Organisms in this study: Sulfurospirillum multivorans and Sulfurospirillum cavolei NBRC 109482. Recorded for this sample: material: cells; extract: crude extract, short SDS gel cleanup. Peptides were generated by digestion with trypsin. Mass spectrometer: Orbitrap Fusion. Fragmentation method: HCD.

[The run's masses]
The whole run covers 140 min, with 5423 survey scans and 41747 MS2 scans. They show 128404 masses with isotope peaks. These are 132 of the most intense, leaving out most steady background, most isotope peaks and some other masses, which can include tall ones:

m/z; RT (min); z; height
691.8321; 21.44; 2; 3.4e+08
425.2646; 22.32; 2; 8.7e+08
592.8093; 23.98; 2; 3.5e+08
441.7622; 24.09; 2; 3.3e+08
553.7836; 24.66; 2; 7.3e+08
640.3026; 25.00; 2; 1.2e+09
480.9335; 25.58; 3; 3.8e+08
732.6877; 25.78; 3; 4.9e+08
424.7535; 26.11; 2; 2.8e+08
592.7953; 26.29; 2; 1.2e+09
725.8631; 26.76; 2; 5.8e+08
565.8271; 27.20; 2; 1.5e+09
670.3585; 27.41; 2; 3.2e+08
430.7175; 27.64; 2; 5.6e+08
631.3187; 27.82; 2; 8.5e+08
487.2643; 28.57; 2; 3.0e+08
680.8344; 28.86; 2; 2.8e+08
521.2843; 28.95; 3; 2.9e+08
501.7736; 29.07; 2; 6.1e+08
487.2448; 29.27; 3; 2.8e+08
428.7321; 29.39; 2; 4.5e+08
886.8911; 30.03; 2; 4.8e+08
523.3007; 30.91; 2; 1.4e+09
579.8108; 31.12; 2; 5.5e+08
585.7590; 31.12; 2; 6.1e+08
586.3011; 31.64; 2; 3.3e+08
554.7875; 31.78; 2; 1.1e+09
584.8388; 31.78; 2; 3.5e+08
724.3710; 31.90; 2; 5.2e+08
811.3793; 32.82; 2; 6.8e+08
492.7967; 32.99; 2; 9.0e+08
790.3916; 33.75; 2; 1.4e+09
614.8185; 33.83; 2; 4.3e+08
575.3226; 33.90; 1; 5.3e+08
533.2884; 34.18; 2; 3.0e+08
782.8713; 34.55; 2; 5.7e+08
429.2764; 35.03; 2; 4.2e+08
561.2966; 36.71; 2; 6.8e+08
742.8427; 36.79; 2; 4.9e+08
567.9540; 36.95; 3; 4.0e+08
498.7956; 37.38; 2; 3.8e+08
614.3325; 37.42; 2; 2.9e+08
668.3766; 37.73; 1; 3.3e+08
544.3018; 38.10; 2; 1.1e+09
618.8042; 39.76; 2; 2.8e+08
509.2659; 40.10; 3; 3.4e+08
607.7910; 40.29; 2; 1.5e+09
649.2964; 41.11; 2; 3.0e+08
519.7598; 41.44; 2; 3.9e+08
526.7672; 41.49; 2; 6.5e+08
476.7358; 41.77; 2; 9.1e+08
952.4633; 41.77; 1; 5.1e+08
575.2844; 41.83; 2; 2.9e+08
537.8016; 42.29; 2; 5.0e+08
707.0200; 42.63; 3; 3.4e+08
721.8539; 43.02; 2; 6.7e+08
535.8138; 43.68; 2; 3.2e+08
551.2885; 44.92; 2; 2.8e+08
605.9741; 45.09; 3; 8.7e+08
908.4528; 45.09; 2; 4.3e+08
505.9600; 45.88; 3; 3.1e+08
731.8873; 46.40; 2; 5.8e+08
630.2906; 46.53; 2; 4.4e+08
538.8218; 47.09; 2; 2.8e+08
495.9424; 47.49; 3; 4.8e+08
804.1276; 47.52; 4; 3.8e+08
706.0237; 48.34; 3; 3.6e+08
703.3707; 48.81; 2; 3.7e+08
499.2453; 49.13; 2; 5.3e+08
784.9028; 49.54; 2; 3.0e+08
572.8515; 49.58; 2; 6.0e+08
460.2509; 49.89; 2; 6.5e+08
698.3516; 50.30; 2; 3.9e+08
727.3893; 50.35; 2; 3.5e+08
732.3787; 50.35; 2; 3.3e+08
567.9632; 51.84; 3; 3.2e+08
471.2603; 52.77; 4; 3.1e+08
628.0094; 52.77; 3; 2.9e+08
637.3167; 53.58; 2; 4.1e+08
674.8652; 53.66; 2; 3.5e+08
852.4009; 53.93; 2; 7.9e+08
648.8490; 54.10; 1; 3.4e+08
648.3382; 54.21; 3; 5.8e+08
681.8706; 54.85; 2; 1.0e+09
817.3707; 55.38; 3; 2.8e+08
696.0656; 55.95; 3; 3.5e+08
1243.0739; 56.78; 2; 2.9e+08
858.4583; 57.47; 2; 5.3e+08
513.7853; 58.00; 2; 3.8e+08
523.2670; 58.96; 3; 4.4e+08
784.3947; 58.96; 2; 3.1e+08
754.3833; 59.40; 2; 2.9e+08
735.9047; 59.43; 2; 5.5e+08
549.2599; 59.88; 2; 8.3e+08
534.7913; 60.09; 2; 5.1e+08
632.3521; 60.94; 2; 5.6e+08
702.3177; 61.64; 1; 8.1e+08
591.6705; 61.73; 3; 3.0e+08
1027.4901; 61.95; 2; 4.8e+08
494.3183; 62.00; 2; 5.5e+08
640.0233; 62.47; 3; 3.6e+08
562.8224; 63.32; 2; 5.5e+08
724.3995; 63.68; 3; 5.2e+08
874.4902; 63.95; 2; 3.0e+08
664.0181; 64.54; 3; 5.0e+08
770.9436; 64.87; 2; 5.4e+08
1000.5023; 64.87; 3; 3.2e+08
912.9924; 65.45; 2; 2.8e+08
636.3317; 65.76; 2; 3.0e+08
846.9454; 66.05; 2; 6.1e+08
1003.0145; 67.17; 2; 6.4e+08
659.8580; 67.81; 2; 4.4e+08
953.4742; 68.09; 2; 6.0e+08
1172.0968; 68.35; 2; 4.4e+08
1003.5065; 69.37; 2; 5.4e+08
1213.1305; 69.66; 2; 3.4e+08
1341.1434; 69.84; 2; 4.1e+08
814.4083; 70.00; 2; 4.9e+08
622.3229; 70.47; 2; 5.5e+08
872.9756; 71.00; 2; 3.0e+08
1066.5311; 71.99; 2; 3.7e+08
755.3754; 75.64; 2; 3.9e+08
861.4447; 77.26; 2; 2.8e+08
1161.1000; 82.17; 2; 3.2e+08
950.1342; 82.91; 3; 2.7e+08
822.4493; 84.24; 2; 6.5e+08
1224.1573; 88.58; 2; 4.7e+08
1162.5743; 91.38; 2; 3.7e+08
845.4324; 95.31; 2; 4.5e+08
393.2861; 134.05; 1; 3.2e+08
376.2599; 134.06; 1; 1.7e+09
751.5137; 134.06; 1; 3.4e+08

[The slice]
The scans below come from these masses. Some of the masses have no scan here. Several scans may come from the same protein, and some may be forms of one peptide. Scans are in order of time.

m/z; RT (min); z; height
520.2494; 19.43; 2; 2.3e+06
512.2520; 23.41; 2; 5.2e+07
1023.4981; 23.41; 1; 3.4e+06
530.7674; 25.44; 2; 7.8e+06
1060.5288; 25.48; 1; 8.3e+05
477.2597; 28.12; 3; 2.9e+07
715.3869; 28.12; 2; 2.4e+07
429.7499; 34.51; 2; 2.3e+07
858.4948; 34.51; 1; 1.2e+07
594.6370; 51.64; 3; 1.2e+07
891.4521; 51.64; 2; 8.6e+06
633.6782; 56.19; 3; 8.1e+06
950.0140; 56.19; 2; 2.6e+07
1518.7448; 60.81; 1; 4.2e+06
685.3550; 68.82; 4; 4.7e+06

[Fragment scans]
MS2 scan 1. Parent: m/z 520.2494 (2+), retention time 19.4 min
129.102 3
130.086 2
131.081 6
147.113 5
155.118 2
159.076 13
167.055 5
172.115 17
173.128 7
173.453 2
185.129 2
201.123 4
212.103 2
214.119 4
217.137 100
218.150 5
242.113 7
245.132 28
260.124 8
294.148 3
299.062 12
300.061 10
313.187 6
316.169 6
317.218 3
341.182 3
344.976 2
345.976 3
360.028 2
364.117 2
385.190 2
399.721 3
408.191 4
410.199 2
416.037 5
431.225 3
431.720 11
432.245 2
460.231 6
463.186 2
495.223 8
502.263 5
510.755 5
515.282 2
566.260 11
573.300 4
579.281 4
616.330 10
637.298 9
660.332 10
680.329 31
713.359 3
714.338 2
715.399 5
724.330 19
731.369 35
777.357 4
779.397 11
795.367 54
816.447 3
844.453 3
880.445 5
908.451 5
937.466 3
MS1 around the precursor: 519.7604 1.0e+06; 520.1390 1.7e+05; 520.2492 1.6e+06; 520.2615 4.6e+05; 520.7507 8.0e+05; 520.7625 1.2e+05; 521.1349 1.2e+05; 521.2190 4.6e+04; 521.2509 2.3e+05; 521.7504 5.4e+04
Annotated peaks: y(1)-H2O at 129.102, y(1)-NH3 at 130.086, y(1) at 147.113, internal IA at 185.129, a(2) at 217.137, b(2) at 245.132, y(2) at 294.148, b(3) at 316.169, b(4)-H2O at 385.190, y(3) at 408.191, y(4)-CH4SO at 431.225, y(4) at 495.223, y(5)-CH4SO at 502.263, y(5) at 566.260, y(6)-CH4SO at 573.300, y(6) at 637.298, y(7)-CH4SO at 660.332, y(7) at 724.330, y(8)-CH4SO at 731.369, y(8)-H2O at 777.357, y(8) at 795.367, y(9)-CH4SO at 844.453, y(9) at 908.451
Top candidate: MIASAASNM[Oxidation]K, probability 0.99
Source protein: Trigger factor (tig, A0AA86APX4)
Further peaks fit a co-eluting peptide: TGTVTM[Oxidation]DVAK (2+), giving b(2) at 159.076, y(2) at 218.150, b(3) at 260.124, y(3) at 317.218, y(4) at 432.245, y(5) at 579.281, y(6) at 680.329, y(7) at 779.397, y(8) at 880.445, y(9) at 937.466

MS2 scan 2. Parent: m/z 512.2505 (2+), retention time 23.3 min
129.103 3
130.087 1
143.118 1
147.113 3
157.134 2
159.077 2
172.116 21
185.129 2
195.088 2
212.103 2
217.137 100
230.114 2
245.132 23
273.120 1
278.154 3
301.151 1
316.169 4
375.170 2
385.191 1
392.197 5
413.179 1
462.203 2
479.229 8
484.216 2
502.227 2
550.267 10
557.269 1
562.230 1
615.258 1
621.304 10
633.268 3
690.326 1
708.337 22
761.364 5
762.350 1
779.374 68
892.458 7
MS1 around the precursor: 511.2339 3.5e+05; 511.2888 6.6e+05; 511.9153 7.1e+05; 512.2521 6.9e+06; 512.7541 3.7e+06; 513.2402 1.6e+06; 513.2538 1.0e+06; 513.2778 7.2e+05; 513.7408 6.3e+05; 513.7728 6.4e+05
Compared with scan 1, the neutral mass is about 16.00 Da lighter. Recurring here: that scan's b(2), b(3) and y(1). Moved by the same mass: that scan's y(2) to 278.154, y(3) to 392.197, y(4) to 479.229, y(5) to 550.267, y(6) to 621.304.
Annotated peaks: y(1)-H2O at 129.103, y(1)-NH3 at 130.087, y(1) at 147.113, internal IA-CO at 157.134, internal AS at 159.077, internal IA at 185.129, internal ASA-H2O at 212.103, a(2) at 217.137, internal ASA at 230.114, b(2) at 245.132, internal ASN at 273.120, y(2) at 278.154, internal ASAA at 301.151, b(3) at 316.169, y(3)-NH3 at 375.170, b(4)-H2O at 385.191, y(3) at 392.197, y(4)-NH3 at 462.203, y(4) at 479.229, y(5) at 550.267, y(6) at 621.304, y(7)-H2O at 690.326, y(7) at 708.337, y(8)-H2O at 761.364, y(8)-NH3 at 762.350, y(8) at 779.374, y(9) at 892.458
Top candidate: MIASAASNMK, probability 0.99
Source protein: Trigger factor (tig, A0AA86APX4)

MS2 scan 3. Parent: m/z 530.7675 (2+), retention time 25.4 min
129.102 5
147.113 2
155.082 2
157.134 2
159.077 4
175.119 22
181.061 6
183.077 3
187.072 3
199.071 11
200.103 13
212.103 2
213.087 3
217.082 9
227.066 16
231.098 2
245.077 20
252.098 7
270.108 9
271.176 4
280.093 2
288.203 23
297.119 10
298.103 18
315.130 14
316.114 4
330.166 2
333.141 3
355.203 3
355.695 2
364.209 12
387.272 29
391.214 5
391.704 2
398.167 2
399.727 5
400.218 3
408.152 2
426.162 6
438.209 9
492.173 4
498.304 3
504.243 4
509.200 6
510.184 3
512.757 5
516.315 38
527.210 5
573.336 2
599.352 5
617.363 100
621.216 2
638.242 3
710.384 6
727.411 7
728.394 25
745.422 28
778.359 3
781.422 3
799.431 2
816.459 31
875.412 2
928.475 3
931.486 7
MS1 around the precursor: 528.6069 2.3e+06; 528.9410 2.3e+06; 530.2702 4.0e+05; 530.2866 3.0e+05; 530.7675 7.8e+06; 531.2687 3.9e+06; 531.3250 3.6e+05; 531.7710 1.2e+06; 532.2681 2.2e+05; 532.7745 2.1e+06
Annotated peaks: internal DA-CO at 159.077, y(1) at 175.119, internal DA at 187.072, internal AQ at 200.103, internal TE-H2O at 213.087, a(2) at 217.082, b(2)-H2O at 227.066, internal TE at 231.098, b(2) at 245.077, y(2)-NH3 at 271.176, y(2) at 288.203, b(3)-H2O at 298.103, internal DAQ at 315.130, b(3) at 316.114, internal TEV at 330.166, y(6)-H2O^2 at 364.209, y(3) at 387.272, y(7)-H2O^2 at 399.727, y(7)-NH3^2 at 400.218, b(4)-H2O at 426.162, y(4)-H2O at 498.304, y(4) at 516.315, b(5)-H2O at 527.210, y(5)-H2O at 599.352, y(5) at 617.363, y(6)-H2O at 727.411, y(6)-NH3 at 728.394, y(6) at 745.422, y(7)-NH3 at 799.431, y(7) at 816.459, y(8) at 931.486
Top candidate: EDAQTEVLR, probability 0.99
Source protein: Trigger factor (tig, A0AA86APX4)

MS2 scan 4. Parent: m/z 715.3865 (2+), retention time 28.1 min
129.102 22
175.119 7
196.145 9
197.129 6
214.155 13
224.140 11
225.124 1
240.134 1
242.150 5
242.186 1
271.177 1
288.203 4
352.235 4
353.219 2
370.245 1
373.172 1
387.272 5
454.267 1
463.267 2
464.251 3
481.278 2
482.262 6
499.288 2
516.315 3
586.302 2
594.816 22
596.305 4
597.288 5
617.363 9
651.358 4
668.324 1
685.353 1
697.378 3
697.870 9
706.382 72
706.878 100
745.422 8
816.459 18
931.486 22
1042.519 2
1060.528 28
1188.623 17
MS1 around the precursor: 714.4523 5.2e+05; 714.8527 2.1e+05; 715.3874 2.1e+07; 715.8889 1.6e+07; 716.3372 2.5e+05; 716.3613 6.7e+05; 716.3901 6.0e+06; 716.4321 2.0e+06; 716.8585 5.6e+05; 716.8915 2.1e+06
Compared with scan 3, the neutral mass is about 369.24 Da heavier. The peaks in common include scan 3's y(1), y(2), y(3), y(4), y(5), y(6), y(7) and y(8). Shifted by that mass: that scan's b(3) to 685.353 (b(6) here).
Annotated peaks: y(1) at 175.119, a(2) at 214.155, b(2)-H2O at 224.140, b(2)-NH3 at 225.124, b(2) at 242.150, internal LK at 242.186, y(2)-NH3 at 271.177, y(2) at 288.203, b(3)-H2O at 352.235, b(3)-NH3 at 353.219, b(3) at 370.245, internal KED at 373.172, y(3) at 387.272, b(4)-H2O at 481.278, b(4)-NH3 at 482.262, b(4) at 499.288, y(4) at 516.315, y(10)-NH3^2 at 586.302, y(10)^2 at 594.816, b(5)-H2O at 596.305, b(5)-NH3 at 597.288, y(5) at 617.363, y(11)^2 at 651.358, b(6)-NH3 at 668.324, b(6) at 685.353, p-H2O^2 at 706.382, p-NH3^2 at 706.878, y(6) at 745.422, y(7) at 816.459, y(8) at 931.486, y(9)-H2O at 1042.519, y(9) at 1060.528, y(10) at 1188.623
Top candidate: QLKEDAQTEVLR, probability 0.99
Source protein: Trigger factor (tig, A0AA86APX4)

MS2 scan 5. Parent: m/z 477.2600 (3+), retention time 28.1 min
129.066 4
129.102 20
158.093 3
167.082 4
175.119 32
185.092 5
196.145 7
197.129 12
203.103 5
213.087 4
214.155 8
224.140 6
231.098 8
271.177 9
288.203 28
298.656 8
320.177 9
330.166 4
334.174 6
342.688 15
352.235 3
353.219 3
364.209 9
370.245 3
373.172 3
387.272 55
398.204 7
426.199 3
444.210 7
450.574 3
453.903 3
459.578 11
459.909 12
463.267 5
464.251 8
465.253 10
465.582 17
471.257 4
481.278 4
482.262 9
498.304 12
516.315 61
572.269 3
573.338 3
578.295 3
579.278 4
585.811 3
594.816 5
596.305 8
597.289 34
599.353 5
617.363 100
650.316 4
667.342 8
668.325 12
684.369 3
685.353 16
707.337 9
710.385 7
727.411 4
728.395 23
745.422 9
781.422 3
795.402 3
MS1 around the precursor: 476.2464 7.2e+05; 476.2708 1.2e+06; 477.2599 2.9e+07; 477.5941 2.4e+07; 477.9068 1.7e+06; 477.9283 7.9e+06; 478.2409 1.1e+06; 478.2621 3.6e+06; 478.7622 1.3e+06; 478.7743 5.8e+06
The same neutral mass as scan 4, in a different charge state and at about the same time. Recurring here: scan 4's b(6), y(1), y(2), y(3), y(4), y(5), y(6) and y(10)^2.
Annotated peaks: y(1)-NH3 at 158.093, y(1) at 175.119, internal TE-CO at 203.103, internal TE-H2O at 213.087, a(2) at 214.155, b(2)-H2O at 224.140, internal TE at 231.098, y(2)-NH3 at 271.177, y(2) at 288.203, b(5)-H2O^2 at 298.656, internal TEV at 330.166, b(6)-H2O^2 at 334.174, b(3)-H2O at 352.235, b(3)-NH3 at 353.219, y(6)-H2O^2 at 364.209, b(3) at 370.245, internal KED at 373.172, y(3) at 387.272, b(7)-H2O^2 at 398.204, internal KEDA at 444.210, p-H2O^3 at 471.257, b(4)-H2O at 481.278, b(4)-NH3 at 482.262, y(4)-H2O at 498.304, y(4) at 516.315, y(10)-H2O^2 at 585.811, y(10)^2 at 594.816, b(5)-H2O at 596.305, b(5)-NH3 at 597.289, y(5)-H2O at 599.353, y(5) at 617.363, b(6)-H2O at 667.342, b(6)-NH3 at 668.325, b(6) at 685.353, y(6)-H2O at 727.411, y(6)-NH3 at 728.395, y(6) at 745.422, b(7)-H2O at 795.402
Top candidate: QLKEDAQTEVLR, probability 0.99
Source protein: Trigger factor (tig, A0AA86APX4)

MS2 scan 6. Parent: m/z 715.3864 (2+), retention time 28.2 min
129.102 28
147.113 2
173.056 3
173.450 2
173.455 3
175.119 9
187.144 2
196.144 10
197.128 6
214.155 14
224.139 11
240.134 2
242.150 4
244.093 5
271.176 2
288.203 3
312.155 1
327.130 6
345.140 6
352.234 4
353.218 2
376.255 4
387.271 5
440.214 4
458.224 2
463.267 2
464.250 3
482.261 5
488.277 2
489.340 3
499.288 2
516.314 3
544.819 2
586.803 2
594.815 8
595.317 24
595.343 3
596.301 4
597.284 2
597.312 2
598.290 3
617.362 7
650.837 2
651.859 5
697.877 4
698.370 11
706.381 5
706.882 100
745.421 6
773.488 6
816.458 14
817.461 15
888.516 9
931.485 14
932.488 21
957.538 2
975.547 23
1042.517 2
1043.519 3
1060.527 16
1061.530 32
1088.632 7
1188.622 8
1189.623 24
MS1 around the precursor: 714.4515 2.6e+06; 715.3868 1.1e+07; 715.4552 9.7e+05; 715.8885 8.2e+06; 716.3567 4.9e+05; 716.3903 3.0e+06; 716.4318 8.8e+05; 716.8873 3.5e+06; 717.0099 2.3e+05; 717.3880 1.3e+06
The same neutral mass as scan 5, in a different charge state and at about the same time. The peaks in common include that scan's y(1), y(2), y(3), y(4), y(5), y(6) and y(10)^2.
Annotated peaks: y(1) at 175.119, a(2) at 214.155, b(2)-H2O at 224.139, b(2) at 242.150, y(2)-NH3 at 271.176, y(2) at 288.203, b(3)-H2O at 352.234, b(3)-NH3 at 353.218, y(3) at 387.271, internal QTEV at 458.224, b(4)-NH3 at 482.261, b(4) at 499.288, y(4) at 516.314, y(10)^2 at 594.815, b(5)-H2O at 596.301, b(5)-NH3 at 597.284, y(5) at 617.362, p-H2O^2 at 706.381, y(6) at 745.421, y(7) at 816.458, y(8) at 931.485, y(9)-H2O at 1042.517, y(9) at 1060.527, y(10) at 1188.622
Top candidate: QLKEDAQTEVLR, probability 0.99
Source protein: Trigger factor (tig, A0AA86APX4)

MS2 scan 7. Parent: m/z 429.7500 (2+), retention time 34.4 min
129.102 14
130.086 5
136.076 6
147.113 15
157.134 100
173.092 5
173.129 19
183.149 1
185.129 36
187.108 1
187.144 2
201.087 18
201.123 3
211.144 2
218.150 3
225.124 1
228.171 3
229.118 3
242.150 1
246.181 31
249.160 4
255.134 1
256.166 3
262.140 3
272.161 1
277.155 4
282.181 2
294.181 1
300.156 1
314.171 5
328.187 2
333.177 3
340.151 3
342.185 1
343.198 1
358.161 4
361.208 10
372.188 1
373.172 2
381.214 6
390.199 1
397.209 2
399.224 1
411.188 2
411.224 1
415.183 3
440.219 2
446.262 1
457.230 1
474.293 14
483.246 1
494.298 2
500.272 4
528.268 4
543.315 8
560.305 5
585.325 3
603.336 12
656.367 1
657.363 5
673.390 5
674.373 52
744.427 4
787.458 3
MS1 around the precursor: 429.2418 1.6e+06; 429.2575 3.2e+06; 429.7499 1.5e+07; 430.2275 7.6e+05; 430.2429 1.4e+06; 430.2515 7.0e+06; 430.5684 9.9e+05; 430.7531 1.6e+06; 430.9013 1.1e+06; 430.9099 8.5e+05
Annotated peaks: y(1)-H2O at 129.102, y(1)-NH3 at 130.086, y(1) at 147.113, a(2) at 157.134, internal AE-CO at 173.092, b(2) at 185.129, internal AE at 201.087, internal LD-CO at 201.123, a(3) at 228.171, internal LD at 229.118, y(2) at 246.181, b(3) at 256.166, internal LAE at 314.171, internal LDV at 328.187, internal ELD-H2O at 340.151, y(3)-H2O at 343.198, internal ELD at 358.161, y(3) at 361.208, internal ELDV at 457.230, y(4) at 474.293, y(5)-H2O at 585.325, y(5) at 603.336, y(6)-H2O at 656.367, y(6) at 674.373, y(7) at 787.458
Top candidate: ALAELDVK, probability 0.99
Source protein: Trigger factor (tig, A0AA86APX4)
Further peaks fit a co-eluting peptide: IALGLQDK (2+), giving y(2) at 262.140, y(3) at 390.199, y(5) at 560.305, y(6) at 673.390, y(7) at 744.427

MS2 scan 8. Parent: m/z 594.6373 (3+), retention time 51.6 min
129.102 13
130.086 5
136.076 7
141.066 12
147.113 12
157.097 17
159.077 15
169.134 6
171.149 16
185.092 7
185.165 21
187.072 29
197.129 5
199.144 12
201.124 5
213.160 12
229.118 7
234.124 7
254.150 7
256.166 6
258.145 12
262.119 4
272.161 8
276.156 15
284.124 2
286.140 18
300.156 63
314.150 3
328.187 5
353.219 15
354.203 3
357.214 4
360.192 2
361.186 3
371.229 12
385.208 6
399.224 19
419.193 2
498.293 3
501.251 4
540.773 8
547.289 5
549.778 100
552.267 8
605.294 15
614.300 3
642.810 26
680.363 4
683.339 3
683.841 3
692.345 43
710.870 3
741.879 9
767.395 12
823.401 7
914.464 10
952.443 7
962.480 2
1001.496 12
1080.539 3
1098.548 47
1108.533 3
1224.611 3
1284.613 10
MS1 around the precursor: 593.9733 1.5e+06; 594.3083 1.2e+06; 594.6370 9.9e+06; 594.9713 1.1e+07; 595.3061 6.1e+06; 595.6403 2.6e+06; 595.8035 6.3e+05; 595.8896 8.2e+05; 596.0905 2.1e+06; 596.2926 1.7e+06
Annotated peaks: y(1)-H2O at 129.102, y(1)-NH3 at 130.086, y(1) at 147.113, internal VG at 157.097, a(2) at 159.077, internal VV-CO at 171.149, internal PS at 185.092, internal LV-CO at 185.165, b(2) at 187.072, internal VV at 199.144, internal DL-CO at 201.124, internal LV at 213.160, internal DL at 229.118, internal VVG at 256.166, y(2)-H2O at 258.145, a(3) at 272.161, y(2) at 276.156, internal GEP at 284.124, internal VGE at 286.140, b(3) at 300.156, internal DLV at 328.187, a(4) at 371.229, internal VVGE at 385.208, b(4) at 399.224, internal PSFS at 419.193, b(5) at 498.293, y(8)^2 at 501.251, y(9)-H2O^2 at 540.773, internal PSFSK at 547.289, y(9)^2 at 549.778, y(4) at 552.267, y(10)-H2O^2 at 605.294, y(10)^2 at 614.300, y(11)^2 at 642.810, y(5) at 680.363, y(12)-H2O^2 at 683.339, y(12)-H2O^2 13C at 683.841, y(12)^2 at 692.345, y(13)^2 at 741.879, y(6) at 767.395, y(7) at 914.464, y(8) at 1001.496, y(9)-H2O at 1080.539, y(9) at 1098.548, y(11) at 1284.613
Top candidate: ADLVVGEPSFSKFEEK, probability 0.99
Source protein: Trigger factor (tig, A0AA86APX4)

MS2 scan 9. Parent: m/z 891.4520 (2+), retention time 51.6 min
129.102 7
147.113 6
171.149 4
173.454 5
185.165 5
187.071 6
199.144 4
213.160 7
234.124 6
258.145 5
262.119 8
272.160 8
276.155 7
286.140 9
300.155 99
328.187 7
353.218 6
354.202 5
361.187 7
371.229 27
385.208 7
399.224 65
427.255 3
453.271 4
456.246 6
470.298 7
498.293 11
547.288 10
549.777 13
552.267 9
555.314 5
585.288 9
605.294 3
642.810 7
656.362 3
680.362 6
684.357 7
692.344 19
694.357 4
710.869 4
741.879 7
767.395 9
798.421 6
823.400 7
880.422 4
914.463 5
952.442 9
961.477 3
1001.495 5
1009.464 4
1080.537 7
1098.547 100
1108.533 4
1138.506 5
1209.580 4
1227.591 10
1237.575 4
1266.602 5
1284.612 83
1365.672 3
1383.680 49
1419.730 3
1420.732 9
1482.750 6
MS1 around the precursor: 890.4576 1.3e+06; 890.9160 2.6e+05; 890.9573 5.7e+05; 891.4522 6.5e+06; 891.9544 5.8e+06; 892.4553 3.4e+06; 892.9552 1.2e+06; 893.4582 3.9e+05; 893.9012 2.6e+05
Same neutral mass as scan 8, at another charge and at about the same time. Shared peaks include scan 8's y(7), y(8), y(9), y(9)^2, y(11), y(11)^2, y(12)^2 and y(13)^2.
Annotated peaks: y(1)-H2O at 129.102, y(1) at 147.113, internal VV-CO at 171.149, internal LV-CO at 185.165, b(2) at 187.071, internal VV at 199.144, internal LV at 213.160, y(2)-H2O at 258.145, a(3) at 272.160, y(2) at 276.155, internal VGE at 286.140, b(3) at 300.155, internal DLV at 328.187, a(4) at 371.229, internal VVGE at 385.208, b(4) at 399.224, internal DLVV at 427.255, a(5) at 470.298, b(5) at 498.293, internal PSFSK at 547.288, y(9)^2 at 549.777, y(4) at 552.267, b(6) at 555.314, y(10)-H2O^2 at 605.294, y(11)^2 at 642.810, a(7) at 656.362, y(5) at 680.362, b(7) at 684.357, y(12)^2 at 692.344, internal PSFSKF at 694.357, y(13)^2 at 741.879, y(6) at 767.395, y(14)^2 at 798.421, y(7) at 914.463, y(8) at 1001.495, y(9)-H2O at 1080.537, y(9) at 1098.547, y(10)-H2O at 1209.580, y(10) at 1227.591, y(11)-H2O at 1266.602, y(11) at 1284.612, y(12)-H2O at 1365.672, y(12) at 1383.680, y(13) at 1482.750
Top candidate: ADLVVGEPSFSKFEEK, probability 0.99
Source protein: Trigger factor (tig, A0AA86APX4)

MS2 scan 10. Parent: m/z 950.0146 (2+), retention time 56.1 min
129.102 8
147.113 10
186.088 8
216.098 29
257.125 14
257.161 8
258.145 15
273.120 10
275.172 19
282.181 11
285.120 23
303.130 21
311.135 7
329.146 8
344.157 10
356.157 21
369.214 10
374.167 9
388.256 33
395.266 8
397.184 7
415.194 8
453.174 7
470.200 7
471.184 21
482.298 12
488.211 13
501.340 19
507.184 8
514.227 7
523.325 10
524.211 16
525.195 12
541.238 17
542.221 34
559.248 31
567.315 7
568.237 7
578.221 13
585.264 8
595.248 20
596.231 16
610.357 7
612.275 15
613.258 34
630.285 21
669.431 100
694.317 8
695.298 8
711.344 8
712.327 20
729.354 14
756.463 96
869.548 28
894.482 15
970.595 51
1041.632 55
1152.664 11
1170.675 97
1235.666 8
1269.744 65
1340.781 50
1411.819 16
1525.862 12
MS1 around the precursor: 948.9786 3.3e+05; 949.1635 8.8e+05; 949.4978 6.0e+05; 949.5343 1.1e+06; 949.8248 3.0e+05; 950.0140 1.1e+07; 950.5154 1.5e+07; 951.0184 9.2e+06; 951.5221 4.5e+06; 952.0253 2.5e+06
Annotated peaks: y(1)-H2O at 129.102, y(1) at 147.113, internal AN at 186.088, b(2) at 216.098, internal ANA at 257.125, y(2)-H2O at 257.161, y(2)-NH3 at 258.145, internal NSA at 273.120, y(2) at 275.172, internal PAL at 282.181, b(3)-H2O at 285.120, b(3) at 303.130, internal SANA at 344.157, b(4)-H2O at 356.157, internal ISPA at 369.214, b(4) at 374.167, y(3) at 388.256, internal PALL at 395.266, b(5)-H2O at 470.200, b(5)-NH3 at 471.184, b(5) at 488.211, y(4) at 501.340, internal PALLQ at 523.325, b(6)-H2O at 541.238, b(6)-NH3 at 542.221, b(6) at 559.248, b(7)-H2O at 612.275, b(7)-NH3 at 613.258, b(7) at 630.285, y(6) at 669.431, b(8)-H2O at 711.344, b(8)-NH3 at 712.327, b(8) at 729.354, y(7) at 756.463, y(8) at 869.548, y(9) at 970.595, y(10) at 1041.632, y(11)-H2O at 1152.664, y(11) at 1170.675, y(12) at 1269.744, y(13) at 1340.781, y(14) at 1411.819, y(15) at 1525.862
Top candidate: TNSANAAVEATISPALLQK, probability 0.99
Source protein: Trigger factor (tig, A0AA86APX4)

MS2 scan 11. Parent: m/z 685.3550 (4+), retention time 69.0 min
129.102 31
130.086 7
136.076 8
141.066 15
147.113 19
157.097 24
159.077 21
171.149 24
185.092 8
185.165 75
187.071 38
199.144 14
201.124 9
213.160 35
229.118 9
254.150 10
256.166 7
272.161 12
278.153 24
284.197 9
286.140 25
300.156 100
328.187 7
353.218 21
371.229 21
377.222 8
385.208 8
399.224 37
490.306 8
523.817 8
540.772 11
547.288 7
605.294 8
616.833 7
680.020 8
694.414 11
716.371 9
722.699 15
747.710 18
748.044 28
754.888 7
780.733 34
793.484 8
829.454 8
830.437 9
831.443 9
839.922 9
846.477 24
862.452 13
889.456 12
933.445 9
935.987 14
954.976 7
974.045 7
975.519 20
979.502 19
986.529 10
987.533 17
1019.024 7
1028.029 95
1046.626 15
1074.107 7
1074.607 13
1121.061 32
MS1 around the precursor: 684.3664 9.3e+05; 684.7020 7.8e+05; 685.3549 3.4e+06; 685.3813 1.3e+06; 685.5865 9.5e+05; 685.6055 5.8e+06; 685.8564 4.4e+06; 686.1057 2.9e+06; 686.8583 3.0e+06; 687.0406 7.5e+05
Compared with scan 8, the neutral mass is about 956.50 Da heavier. Recurring here: scan 8's b(2), b(3), b(4) and y(1). Moved by the same mass, divided by the ion's charge: that scan's y(8)^2 to 979.502 (y(17)^2 here), y(9)^2 to 1028.029 (y(18)^2 here), y(11)^2 to 1121.061 (y(20)^2 here).
Annotated peaks: y(1)-H2O at 129.102, y(1)-NH3 at 130.086, y(1) at 147.113, internal VG at 157.097, a(2) at 159.077, internal VV-CO at 171.149, internal PS at 185.092, internal LV-CO at 185.165, b(2) at 187.071, internal VV at 199.144, internal DL-CO at 201.124, internal LV at 213.160, internal DL at 229.118, internal VVG at 256.166, a(3) at 272.161, y(2) at 278.153, internal VGE at 286.140, b(3) at 300.156, internal DLV at 328.187, a(4) at 371.229, y(3) at 377.222, internal VVGE at 385.208, b(4) at 399.224, y(4) at 490.306, internal PSFSK at 547.288, y(11)^2 at 616.833, y(20)^3 at 747.710, y(20)^3 13C at 748.044, y(13)^2 at 754.888, y(21)^3 at 780.733, y(8)-NH3 at 829.454, y(8) at 846.477, y(15)^2 at 862.452, y(16)^2 at 935.987, y(9) at 975.519, y(17)^2 at 979.502, y(18)-H2O^2 at 1019.024, y(18)^2 at 1028.029, y(20)^2 at 1121.061
Top candidate: ADLVVGEPSFSKFEEKEGGLELVMK, probability 0.99
Source protein: Trigger factor (tig, A0AA86APX4)

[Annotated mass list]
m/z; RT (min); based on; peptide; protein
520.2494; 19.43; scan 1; MIASAASNM[Oxidation]K; tig
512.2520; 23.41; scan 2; MIASAASNMK; tig
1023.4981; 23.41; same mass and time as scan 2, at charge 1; MIASAASNMK; tig
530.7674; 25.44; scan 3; EDAQTEVLR; tig
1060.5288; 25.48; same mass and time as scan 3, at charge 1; EDAQTEVLR; tig
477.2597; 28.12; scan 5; QLKEDAQTEVLR; tig
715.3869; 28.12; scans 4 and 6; QLKEDAQTEVLR; tig
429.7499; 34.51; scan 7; ALAELDVK; tig
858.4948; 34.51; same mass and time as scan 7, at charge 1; ALAELDVK; tig
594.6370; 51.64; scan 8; ADLVVGEPSFSKFEEK; tig
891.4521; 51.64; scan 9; ADLVVGEPSFSKFEEK; tig
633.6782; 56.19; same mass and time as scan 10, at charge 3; TNSANAAVEATISPALLQK; tig
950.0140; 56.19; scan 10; TNSANAAVEATISPALLQK; tig
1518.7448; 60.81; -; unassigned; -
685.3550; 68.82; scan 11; ADLVVGEPSFSKFEEKEGGLELVMK; tig

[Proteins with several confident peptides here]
- Scans 1, 2, 3, 4, 5, 6, 7, 8, 9, 10 and 11: 7 peptides of Trigger factor (tig, A0AA86APX4). These scans cover residues 8-26, 31-40, 61-72 and 78-110 of its 432 residues.